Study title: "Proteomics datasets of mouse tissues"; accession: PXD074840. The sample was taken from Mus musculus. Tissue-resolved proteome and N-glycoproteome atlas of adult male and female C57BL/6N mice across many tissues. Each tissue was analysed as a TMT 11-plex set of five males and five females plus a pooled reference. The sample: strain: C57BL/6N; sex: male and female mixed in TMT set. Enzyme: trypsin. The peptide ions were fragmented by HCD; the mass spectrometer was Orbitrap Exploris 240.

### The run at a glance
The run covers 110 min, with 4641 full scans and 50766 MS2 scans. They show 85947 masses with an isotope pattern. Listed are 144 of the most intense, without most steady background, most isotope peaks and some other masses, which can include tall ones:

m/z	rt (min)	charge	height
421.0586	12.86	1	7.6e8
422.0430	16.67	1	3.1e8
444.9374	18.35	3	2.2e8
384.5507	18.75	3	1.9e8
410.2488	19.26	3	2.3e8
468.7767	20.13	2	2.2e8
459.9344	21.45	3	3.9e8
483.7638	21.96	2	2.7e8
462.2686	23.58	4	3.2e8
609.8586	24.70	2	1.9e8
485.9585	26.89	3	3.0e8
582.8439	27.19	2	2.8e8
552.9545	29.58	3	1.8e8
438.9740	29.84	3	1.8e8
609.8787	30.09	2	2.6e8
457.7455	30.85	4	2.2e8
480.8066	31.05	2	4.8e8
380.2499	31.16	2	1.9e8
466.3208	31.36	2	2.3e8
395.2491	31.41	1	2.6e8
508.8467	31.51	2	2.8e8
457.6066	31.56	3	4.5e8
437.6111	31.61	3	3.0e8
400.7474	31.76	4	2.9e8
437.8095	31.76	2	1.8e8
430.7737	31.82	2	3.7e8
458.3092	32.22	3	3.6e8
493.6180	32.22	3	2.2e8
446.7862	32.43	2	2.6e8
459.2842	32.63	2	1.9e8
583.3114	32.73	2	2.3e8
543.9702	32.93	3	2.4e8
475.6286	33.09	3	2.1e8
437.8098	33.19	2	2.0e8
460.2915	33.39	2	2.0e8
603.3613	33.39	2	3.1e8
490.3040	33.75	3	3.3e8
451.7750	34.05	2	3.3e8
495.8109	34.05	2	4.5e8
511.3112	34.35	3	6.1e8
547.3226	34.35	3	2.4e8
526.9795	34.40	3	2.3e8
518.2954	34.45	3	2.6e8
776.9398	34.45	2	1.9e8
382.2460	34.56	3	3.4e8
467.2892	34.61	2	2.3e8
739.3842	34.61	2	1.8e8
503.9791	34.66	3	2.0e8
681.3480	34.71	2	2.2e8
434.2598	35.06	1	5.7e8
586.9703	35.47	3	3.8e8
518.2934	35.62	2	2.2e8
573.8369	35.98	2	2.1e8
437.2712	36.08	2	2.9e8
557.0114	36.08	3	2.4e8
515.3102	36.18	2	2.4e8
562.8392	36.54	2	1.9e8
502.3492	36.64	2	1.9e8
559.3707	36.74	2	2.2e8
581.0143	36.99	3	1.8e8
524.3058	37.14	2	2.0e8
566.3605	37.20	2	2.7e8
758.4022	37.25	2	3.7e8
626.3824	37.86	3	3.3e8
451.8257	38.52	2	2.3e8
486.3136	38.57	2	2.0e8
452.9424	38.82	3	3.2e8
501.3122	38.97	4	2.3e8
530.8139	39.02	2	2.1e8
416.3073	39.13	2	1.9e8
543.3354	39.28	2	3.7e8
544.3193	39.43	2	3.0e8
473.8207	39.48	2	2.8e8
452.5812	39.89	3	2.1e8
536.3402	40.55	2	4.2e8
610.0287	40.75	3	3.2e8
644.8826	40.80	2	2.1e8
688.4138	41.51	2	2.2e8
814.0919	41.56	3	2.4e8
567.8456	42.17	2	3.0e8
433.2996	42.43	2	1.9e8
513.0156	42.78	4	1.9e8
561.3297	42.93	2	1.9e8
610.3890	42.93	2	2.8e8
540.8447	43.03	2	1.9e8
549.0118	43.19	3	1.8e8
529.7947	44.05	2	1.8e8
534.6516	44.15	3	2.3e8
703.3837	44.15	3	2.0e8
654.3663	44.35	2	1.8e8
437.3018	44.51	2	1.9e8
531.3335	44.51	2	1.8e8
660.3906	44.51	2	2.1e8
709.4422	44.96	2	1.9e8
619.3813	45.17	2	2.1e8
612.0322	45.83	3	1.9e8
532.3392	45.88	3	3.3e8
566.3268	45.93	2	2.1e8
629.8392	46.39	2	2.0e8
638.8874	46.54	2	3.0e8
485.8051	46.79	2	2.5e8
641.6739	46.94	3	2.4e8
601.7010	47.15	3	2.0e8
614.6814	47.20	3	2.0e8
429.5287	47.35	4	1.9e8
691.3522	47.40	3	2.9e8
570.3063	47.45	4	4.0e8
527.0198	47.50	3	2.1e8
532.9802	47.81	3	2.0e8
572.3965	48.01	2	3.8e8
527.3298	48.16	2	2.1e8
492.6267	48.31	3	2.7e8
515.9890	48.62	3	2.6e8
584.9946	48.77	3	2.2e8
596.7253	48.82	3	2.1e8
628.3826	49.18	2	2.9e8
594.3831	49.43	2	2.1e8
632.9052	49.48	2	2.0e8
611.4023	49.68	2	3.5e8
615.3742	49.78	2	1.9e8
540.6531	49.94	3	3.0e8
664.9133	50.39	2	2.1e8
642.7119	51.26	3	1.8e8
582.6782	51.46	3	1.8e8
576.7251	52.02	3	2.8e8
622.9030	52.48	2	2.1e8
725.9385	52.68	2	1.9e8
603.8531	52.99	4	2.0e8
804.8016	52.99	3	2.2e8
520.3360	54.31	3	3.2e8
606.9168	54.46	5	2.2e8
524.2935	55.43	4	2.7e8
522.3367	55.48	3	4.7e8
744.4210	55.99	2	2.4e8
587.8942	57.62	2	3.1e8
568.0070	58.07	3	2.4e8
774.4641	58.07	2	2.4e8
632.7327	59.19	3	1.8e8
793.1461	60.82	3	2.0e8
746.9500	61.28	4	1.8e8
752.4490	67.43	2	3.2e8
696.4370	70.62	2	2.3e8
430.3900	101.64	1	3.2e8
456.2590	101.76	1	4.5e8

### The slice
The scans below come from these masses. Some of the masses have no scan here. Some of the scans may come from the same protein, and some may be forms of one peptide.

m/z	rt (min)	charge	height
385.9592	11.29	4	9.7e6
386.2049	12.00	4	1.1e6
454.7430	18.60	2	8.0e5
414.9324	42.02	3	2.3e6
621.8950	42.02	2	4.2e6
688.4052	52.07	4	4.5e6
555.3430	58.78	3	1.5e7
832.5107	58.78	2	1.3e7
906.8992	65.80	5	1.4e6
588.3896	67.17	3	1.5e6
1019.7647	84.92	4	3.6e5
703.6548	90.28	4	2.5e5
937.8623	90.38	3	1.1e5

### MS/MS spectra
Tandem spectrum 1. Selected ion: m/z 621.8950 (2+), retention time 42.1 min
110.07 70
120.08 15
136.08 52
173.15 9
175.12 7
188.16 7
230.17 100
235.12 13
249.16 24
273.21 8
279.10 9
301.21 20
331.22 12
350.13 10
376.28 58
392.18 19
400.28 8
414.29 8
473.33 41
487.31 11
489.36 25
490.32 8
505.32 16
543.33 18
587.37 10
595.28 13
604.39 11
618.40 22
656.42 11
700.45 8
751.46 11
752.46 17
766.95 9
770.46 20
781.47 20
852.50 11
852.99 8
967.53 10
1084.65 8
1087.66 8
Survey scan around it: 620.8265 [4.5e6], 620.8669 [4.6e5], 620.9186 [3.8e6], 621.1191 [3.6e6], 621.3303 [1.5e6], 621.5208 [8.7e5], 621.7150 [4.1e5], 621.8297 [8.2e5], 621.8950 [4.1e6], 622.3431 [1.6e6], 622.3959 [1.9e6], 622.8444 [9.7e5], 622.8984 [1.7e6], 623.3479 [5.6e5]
Hits:
- [TMT6plex]-AIELNPK[TMT6plex], very strong
Protein: Regulator of microtubule dynamics protein 1 (Rmdn1, Q9DCV4) (or a close relative)
Ions assigned:
110.07 70 none
120.08 15 none
136.08 52 none
173.15 9 none
175.12 7 none
188.16 7 none
230.17 100 tag ion
235.12 13 none
249.16 24 none
273.21 8 a1
279.10 9 none
301.21 20 b1
331.22 12 none
350.13 10 none
376.28 58 y1
392.18 19 none
400.28 8 none
414.29 8 b2
473.33 41 y2
487.31 11 none
489.36 25 none
490.32 8 none
505.32 16 none
543.33 18 b3
587.37 10 y3
595.28 13 none
604.39 11 none
618.40 22 none
656.42 11 b4
700.45 8 y4
751.46 11 none
752.46 17 none
766.95 9 none
770.46 20 b5
781.47 20 none
852.50 11 none
852.99 8 none
967.53 10 none
1084.65 8 none
1087.66 8 none

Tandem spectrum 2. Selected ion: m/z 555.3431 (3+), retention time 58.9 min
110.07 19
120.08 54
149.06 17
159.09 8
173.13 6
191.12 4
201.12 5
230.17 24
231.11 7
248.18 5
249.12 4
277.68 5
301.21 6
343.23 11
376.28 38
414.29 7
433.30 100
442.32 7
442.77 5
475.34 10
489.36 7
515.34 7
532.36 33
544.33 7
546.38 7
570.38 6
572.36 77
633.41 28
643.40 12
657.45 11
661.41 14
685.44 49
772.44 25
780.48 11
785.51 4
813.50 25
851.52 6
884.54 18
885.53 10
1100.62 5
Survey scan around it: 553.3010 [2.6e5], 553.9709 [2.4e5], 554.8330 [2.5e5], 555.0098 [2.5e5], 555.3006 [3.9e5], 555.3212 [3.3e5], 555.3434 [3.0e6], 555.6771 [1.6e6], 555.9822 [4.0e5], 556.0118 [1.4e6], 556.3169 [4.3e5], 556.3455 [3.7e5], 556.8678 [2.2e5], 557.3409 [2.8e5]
Hits:
- [TMT6plex]-AITGIQAFTVGK[TMT6plex], very strong
Protein: Glutaryl-CoA dehydrogenase, mitochondrial (Gcdh, Q60759)
Ions assigned:
110.07 19 none
120.08 54 immonium F
149.06 17 none
159.09 8 none
173.13 6 internal TV-CO
191.12 4 none
201.12 5 internal TV
230.17 24 tag ion
231.11 7 internal FT-H2O
248.18 5 none
249.12 4 internal FT
277.68 5 none
301.21 6 b1
343.23 11 none
376.28 38 y1
414.29 7 b2
433.30 100 y2
442.32 7 none
442.77 5 none
475.34 10 none
489.36 7 none
515.34 7 b3
532.36 33 y3
544.33 7 none
546.38 7 none
570.38 6 none
572.36 77 b4
633.41 28 y4
643.40 12 none
657.45 11 a5
661.41 14 none
685.44 49 b5
772.44 25 none
780.48 11 y5
785.51 4 a6
813.50 25 b6
851.52 6 y6
884.54 18 b7
885.53 10 none
1100.62 5 none

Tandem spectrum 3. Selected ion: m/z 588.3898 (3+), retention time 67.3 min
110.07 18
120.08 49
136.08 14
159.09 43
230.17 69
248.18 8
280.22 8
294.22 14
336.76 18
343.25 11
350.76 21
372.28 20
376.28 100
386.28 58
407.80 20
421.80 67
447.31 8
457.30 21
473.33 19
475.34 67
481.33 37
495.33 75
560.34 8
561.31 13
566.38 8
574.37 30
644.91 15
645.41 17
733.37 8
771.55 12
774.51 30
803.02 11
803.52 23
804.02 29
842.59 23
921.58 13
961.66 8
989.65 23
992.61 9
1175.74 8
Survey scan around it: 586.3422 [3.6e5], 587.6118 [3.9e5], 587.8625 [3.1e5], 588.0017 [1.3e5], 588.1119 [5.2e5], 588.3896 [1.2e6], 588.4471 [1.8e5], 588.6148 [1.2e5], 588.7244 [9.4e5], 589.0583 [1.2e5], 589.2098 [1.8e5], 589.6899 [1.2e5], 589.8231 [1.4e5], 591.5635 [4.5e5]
Hits:
- [TMT6plex]-K[TMT6plex]LAAFWLVK[TMT6plex], very strong
Protein: Regulator of microtubule dynamics protein 1 (Rmdn1, Q9DCV4)
Ions assigned:
110.07 18 none
120.08 49 immonium F
136.08 14 none
159.09 43 immonium W
230.17 69 tag ion
248.18 8 none
280.22 8 none
294.22 14 b1 2+
336.76 18 none
343.25 11 none
350.76 21 b2 2+
372.28 20 none
376.28 100 y1
386.28 58 b3 2+
407.80 20 none
421.80 67 b4 2+
447.31 8 none
457.30 21 none
473.33 19 none
475.34 67 y2
481.33 37 none
495.33 75 b5 2+
560.34 8 none
561.31 13 none
566.38 8 none
574.37 30 none
644.91 15 b7 2+
645.41 17 b7 2+ iso1
733.37 8 none
771.55 12 b3
774.51 30 y4
803.02 11 none
803.52 23 none
804.02 29 none
842.59 23 b4
921.58 13 y5
961.66 8 a5
989.65 23 b5
992.61 9 y6
1175.74 8 b6

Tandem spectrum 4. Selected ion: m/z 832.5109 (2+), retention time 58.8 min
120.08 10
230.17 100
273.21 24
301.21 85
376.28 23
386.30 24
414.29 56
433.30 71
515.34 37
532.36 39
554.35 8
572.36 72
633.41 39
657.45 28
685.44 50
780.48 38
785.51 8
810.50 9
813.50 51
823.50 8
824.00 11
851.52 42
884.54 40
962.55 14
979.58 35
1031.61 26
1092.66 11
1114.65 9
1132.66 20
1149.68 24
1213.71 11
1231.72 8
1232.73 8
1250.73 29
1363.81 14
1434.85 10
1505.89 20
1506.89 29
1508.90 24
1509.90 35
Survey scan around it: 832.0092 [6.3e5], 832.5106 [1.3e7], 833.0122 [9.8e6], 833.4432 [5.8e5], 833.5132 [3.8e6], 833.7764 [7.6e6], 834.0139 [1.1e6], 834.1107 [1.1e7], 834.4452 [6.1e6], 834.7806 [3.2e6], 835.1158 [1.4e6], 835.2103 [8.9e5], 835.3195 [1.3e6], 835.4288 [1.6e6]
The same neutral mass as scan 2, in a different charge state and at about the same time. The peaks in common include that scan's b6, b7, y1, y2, y3, y4, y5 and y6.
Hits:
- [TMT6plex]-AITGIQAFTVGK[TMT6plex], very strong
Protein: Glutaryl-CoA dehydrogenase, mitochondrial (Gcdh, Q60759)
Ions assigned:
120.08 10 immonium F
230.17 100 tag ion
273.21 24 a1
301.21 85 b1
376.28 23 y1
386.30 24 a2
414.29 56 b2
433.30 71 y2
515.34 37 b3
532.36 39 y3
554.35 8 b4-H2O
572.36 72 b4
633.41 39 y4
657.45 28 a5
685.44 50 b5
780.48 38 y5
785.51 8 a6
810.50 9 none
813.50 51 b6
823.50 8 prec-H2O 2+
824.00 11 prec-NH3 2+
851.52 42 y6
884.54 40 b7
962.55 14 y7-NH3
979.58 35 y7
1031.61 26 b8
1092.66 11 y8
1114.65 9 b9-H2O
1132.66 20 b9
1149.68 24 y9
1213.71 11 b10-H2O
1231.72 8 b10
1232.73 8 y10-H2O
1250.73 29 y10
1363.81 14 y11
1434.85 10 none
1505.89 20 none
1506.89 29 none
1508.90 24 none
1509.90 35 none

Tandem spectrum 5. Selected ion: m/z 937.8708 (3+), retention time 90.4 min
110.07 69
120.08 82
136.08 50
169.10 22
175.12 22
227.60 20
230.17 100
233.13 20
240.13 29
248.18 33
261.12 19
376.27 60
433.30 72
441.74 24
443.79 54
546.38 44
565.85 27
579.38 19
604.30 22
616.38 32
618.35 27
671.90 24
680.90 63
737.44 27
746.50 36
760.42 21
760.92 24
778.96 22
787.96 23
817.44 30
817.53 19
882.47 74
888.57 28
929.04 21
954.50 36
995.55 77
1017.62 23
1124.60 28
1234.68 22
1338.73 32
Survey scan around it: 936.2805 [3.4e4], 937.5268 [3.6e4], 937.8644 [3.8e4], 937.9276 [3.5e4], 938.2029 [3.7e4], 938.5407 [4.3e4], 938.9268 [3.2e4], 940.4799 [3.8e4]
Hits:
- [TMT6plex]-K[TMT6plex]LADMLTEITLGLHAC[Carbamidomethyl]LQLGR, very strong
Protein: Glutaryl-CoA dehydrogenase, mitochondrial (Gcdh, Q60759)
Ions assigned:
110.07 69 immonium H
120.08 82 none
136.08 50 none
169.10 22 none
175.12 22 y1
227.60 20 none
230.17 100 tag ion
233.13 20 none
240.13 29 none
248.18 33 none
261.12 19 none
376.27 60 none
433.30 72 none
441.74 24 none
443.79 54 b4 2+
546.38 44 none
565.85 27 b6 2+
579.38 19 none
604.30 22 none
616.38 32 b7 2+
618.35 27 none
671.90 24 b8-H2O 2+
680.90 63 b8 2+
737.44 27 b9 2+
746.50 36 none
760.42 21 none
760.92 24 none
778.96 22 b10-H2O 2+
787.96 23 b10 2+
817.44 30 y7
817.53 19 none
882.47 74 none
888.57 28 none
929.04 21 none
954.50 36 y8
995.55 77 none
1017.62 23 b5
1124.60 28 y10
1234.68 22 none
1338.73 32 y12

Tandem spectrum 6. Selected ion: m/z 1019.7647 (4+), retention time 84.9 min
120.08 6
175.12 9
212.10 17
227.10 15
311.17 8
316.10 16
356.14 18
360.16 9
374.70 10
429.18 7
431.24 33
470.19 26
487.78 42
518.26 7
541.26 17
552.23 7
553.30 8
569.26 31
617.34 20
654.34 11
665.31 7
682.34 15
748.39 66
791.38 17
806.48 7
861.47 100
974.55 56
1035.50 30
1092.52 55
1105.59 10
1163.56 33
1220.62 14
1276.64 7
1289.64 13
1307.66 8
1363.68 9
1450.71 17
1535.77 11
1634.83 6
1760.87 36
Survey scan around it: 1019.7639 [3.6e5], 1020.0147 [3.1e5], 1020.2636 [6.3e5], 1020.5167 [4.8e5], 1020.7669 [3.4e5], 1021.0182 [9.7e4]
Hits:
- [TMT6plex]-ASATGMIIMDSVEVPEENVLPNVSSLAGPFGC[Carbamidomethyl]LNTAR, very strong
Protein: Glutaryl-CoA dehydrogenase, mitochondrial (Gcdh, Q60759)
Ions assigned:
120.08 6 immonium F
175.12 9 y1
212.10 17 internal PN
227.10 15 internal PE
311.17 8 internal PNV
316.10 16 none
356.14 18 internal PEE
360.16 9 internal IMD
374.70 10 none
429.18 7 none
431.24 33 none
470.19 26 internal PEEN
487.78 42 none
518.26 7 y9 2+
541.26 17 none
552.23 7 none
553.30 8 none
569.26 31 internal PEENV
617.34 20 b5
654.34 11 none
665.31 7 none
682.34 15 y13 2+
748.39 66 b6
791.38 17 y7
806.48 7 none
861.47 100 b7
974.55 56 b8
1035.50 30 y9
1092.52 55 y10
1105.59 10 b9
1163.56 33 y11
1220.62 14 b10
1276.64 7 y12
1289.64 13 b11-H2O
1307.66 8 b11
1363.68 9 y13
1450.71 17 y14
1535.77 11 b13
1634.83 6 b14
1760.87 36 y17

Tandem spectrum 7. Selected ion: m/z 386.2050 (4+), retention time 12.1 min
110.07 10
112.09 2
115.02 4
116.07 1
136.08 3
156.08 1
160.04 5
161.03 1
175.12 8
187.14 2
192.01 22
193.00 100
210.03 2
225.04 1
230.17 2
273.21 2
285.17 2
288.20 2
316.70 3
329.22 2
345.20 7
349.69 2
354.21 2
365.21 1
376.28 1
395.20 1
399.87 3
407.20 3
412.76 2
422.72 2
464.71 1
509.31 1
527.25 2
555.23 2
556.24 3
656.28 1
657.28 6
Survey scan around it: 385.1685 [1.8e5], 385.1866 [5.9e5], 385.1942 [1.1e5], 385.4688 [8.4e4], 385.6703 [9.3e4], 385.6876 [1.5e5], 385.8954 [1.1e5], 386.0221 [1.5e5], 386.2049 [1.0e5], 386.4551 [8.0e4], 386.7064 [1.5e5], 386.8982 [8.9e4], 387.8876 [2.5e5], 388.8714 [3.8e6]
Hits:
- [TMT6plex]-DLRN[Deamidated]DEHTRR, very strong
Protein: Transforming protein RhoA (Rhoa, Q9QUI0)
Ions assigned:
110.07 10 immonium H
112.09 2 immonium R-NH3
115.02 4 none
116.07 1 none
136.08 3 none
156.08 1 none
160.04 5 none
161.03 1 none
175.12 8 y1
187.14 2 none
192.01 22 none
193.00 100 none
210.03 2 none
225.04 1 none
230.17 2 tag ion
273.21 2 none
285.17 2 y4 2+
288.20 2 none
316.70 3 none
329.22 2 none
345.20 7 b1
349.69 2 y5 2+
354.21 2 none
365.21 1 b4 2+
376.28 1 none
395.20 1 none
399.87 3 y9 3+
407.20 3 y6 2+
412.76 2 none
422.72 2 b5 2+
464.71 1 y7 2+
509.31 1 none
527.25 2 none
555.23 2 none
556.24 3 none
656.28 1 none
657.28 6 none

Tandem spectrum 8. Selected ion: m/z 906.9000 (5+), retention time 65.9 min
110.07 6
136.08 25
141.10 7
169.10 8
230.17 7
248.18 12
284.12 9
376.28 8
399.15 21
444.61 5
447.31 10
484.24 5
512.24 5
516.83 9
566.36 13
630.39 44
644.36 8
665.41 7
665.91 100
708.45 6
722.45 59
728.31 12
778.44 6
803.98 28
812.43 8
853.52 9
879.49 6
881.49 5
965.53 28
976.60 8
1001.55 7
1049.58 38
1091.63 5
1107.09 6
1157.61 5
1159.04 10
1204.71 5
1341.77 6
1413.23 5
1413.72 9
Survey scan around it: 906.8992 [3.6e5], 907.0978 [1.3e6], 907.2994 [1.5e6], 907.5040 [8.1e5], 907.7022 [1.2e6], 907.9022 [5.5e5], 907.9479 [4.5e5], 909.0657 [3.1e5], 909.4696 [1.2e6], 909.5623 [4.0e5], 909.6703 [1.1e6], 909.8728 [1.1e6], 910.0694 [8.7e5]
Hits: none found

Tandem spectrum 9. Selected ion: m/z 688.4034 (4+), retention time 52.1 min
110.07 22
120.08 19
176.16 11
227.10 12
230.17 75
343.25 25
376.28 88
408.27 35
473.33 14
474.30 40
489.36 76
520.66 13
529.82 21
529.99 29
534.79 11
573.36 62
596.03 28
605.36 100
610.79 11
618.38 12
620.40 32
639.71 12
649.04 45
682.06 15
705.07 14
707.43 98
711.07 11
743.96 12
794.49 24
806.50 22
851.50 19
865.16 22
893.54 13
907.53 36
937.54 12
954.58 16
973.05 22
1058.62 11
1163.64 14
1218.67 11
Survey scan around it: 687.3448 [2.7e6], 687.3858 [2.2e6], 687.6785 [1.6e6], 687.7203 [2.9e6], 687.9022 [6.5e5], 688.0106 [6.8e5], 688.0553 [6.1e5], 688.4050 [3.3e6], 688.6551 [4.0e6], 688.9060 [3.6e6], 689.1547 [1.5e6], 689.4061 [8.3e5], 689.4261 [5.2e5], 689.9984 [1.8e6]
Hits:
- [TMT6plex]-LK[TMT6plex]DQDK[TMT6plex]ATPEMVSMLK[TMT6plex], very strong
Protein: Glutaryl-CoA dehydrogenase, mitochondrial (Gcdh, Q60759)
Ions assigned:
110.07 22 none
120.08 19 none
176.16 11 none
227.10 12 internal PE
230.17 75 tag ion
343.25 25 b1
376.28 88 y1
408.27 35 b3 2+
473.33 14 none
474.30 40 none
489.36 76 y2
520.66 13 none
529.82 21 b5 2+
529.99 29 b8 3+
534.79 11 none
573.36 62 none
596.03 28 none
605.36 100 b10 3+
610.79 11 none
618.38 12 none
620.40 32 y3
639.71 12 none
649.04 45 b11 3+
682.06 15 b12 3+
705.07 14 none
707.43 98 y4
711.07 11 b13 3+
743.96 12 b7 2+
794.49 24 b8 2+
806.50 22 y5
851.50 19 none
865.16 22 none
893.54 13 none
907.53 36 b10 2+
937.54 12 y6
954.58 16 none
973.05 22 b11 2+
1058.62 11 b5
1163.64 14 y8
1218.67 11 none

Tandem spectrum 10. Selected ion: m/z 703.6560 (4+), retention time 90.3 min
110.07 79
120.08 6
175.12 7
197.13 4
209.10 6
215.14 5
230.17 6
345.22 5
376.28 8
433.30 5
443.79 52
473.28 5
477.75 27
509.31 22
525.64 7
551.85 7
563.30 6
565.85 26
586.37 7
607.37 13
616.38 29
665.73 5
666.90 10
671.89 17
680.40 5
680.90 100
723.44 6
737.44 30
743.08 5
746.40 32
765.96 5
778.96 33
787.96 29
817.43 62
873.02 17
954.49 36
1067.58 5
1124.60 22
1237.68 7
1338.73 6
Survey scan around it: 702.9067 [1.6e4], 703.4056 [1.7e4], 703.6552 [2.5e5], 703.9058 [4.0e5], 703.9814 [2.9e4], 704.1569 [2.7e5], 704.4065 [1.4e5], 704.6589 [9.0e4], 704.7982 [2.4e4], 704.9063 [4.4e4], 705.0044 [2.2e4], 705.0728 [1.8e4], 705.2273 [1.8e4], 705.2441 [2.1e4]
Same neutral mass as scan 5, at another charge and at about the same time. Recurring here: that scan's b8 2+, b9 2+, b10 2+, y1, y7, y8, y10 and y12.
Hits:
- [TMT6plex]-K[TMT6plex]LADMLTEITLGLHAC[Carbamidomethyl]LQLGR, very strong
Protein: Glutaryl-CoA dehydrogenase, mitochondrial (Gcdh, Q60759)
Ions assigned:
110.07 79 immonium H
120.08 6 none
175.12 7 y1
197.13 4 internal LT-H2O
209.10 6 internal HA
215.14 5 internal LT
230.17 6 tag ion
345.22 5 y3
376.28 8 none
433.30 5 none
443.79 52 b4 2+
473.28 5 y4
477.75 27 y8 2+
509.31 22 b5 2+
525.64 7 none
551.85 7 none
563.30 6 none
565.85 26 b6 2+
586.37 7 y5
607.37 13 b7-H2O 2+
616.38 29 b7 2+
665.73 5 b14 3+
666.90 10 none
671.89 17 b8-H2O 2+
680.40 5 none
680.90 100 b8 2+
723.44 6 none
737.44 30 b9 2+
743.08 5 none
746.40 32 y6
765.96 5 none
778.96 33 b10-H2O 2+
787.96 29 b10 2+
817.43 62 y7
873.02 17 b12 2+
954.49 36 y8
1067.58 5 y9
1124.60 22 y10
1237.68 7 y11
1338.73 6 y12

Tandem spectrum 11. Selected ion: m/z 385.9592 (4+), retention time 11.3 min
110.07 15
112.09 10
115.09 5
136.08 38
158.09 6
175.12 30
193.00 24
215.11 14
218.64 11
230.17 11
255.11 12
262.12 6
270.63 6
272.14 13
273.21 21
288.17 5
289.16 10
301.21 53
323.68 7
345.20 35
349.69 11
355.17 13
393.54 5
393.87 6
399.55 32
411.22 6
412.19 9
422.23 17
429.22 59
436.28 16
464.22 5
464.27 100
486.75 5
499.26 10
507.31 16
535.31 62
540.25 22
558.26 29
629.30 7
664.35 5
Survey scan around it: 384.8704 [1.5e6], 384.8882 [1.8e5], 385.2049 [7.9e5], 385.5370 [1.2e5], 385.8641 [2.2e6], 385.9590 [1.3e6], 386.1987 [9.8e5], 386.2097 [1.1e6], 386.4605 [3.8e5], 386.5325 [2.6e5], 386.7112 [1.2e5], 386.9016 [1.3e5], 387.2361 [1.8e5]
Against scan 7, this peptide measures about 0.98 Da lighter. Shared peaks include scan 7's b1, y1 and y5 2+. Shifted by that mass, divided by the ion's charge: that scan's b5 2+ to 422.23, y7 2+ to 464.22, y9 3+ to 399.55.
Hits:
- [TMT6plex]-DLRNDEHTRR, very strong
Protein: Transforming protein RhoA (Rhoa, Q9QUI0)
Ions assigned:
110.07 15 immonium H
112.09 10 immonium R-NH3
115.09 5 none
136.08 38 none
158.09 6 y1-NH3
175.12 30 y1
193.00 24 none
215.11 14 none
218.64 11 none
230.17 11 tag ion
255.11 12 none
262.12 6 none
270.63 6 none
272.14 13 none
273.21 21 none
288.17 5 none
289.16 10 none
301.21 53 none
323.68 7 none
345.20 35 b1
349.69 11 y5 2+
355.17 13 none
393.54 5 none
393.87 6 none
399.55 32 y9 3+
411.22 6 none
412.19 9 none
422.23 17 b5 2+
429.22 59 none
436.28 16 none
464.22 5 y7 2+
464.27 100 none
486.75 5 b6 2+
499.26 10 internal LRND
507.31 16 none
535.31 62 none
540.25 22 none
558.26 29 none
629.30 7 none
664.35 5 none

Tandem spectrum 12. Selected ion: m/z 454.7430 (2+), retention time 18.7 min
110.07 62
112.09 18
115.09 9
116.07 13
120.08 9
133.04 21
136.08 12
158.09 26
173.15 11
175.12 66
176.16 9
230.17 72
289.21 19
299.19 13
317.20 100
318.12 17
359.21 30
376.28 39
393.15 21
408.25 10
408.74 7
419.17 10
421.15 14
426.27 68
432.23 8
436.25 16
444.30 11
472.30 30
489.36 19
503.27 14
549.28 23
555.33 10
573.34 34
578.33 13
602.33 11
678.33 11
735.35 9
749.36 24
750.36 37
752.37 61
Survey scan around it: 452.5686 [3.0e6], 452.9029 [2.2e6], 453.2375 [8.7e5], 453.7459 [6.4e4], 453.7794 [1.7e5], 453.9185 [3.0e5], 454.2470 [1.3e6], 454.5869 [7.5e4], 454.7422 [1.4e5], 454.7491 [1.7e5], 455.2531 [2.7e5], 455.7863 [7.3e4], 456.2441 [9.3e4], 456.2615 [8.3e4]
Hits: unknown

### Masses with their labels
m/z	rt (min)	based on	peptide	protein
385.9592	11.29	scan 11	[TMT6plex]-DLRNDEHTRR	Rhoa
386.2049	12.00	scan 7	[TMT6plex]-DLRN[Deamidated]DEHTRR	Rhoa
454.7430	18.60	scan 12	unknown	-
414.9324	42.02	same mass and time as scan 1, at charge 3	[TMT6plex]-AIELNPK[TMT6plex]	Rmdn1 (or a close relative)
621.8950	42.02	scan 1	[TMT6plex]-AIELNPK[TMT6plex]	Rmdn1 (or a close relative)
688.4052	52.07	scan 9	[TMT6plex]-LK[TMT6plex]DQDK[TMT6plex]ATPEMVSMLK[TMT6plex]	Gcdh
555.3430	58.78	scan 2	[TMT6plex]-AITGIQAFTVGK[TMT6plex]	Gcdh
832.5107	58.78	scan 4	[TMT6plex]-AITGIQAFTVGK[TMT6plex]	Gcdh
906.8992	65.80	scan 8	unknown	-
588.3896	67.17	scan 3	[TMT6plex]-K[TMT6plex]LAAFWLVK[TMT6plex]	Rmdn1
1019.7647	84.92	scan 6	[TMT6plex]-ASATGMIIMDSVEVPEENVLPNVSSLAGPFGC[Carbamidomethyl]LNTAR	Gcdh
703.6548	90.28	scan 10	[TMT6plex]-K[TMT6plex]LADMLTEITLGLHAC[Carbamidomethyl]LQLGR	Gcdh
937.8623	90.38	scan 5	[TMT6plex]-K[TMT6plex]LADMLTEITLGLHAC[Carbamidomethyl]LQLGR	Gcdh

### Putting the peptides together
- Scans 1 and 3: 2 peptides of Regulator of microtubule dynamics protein 1 (Rmdn1, Q9DCV4). These scans cover residues 192-198 and 272-280 of its 305 residues. 1 of the peptides could also come from a close relative.
- Scans 2, 4, 5, 6, 9 and 10: 4 peptides of Glutaryl-CoA dehydrogenase, mitochondrial (Gcdh, Q60759). These scans cover residues 258-294, 335-371 and 427-438 of its 438 residues.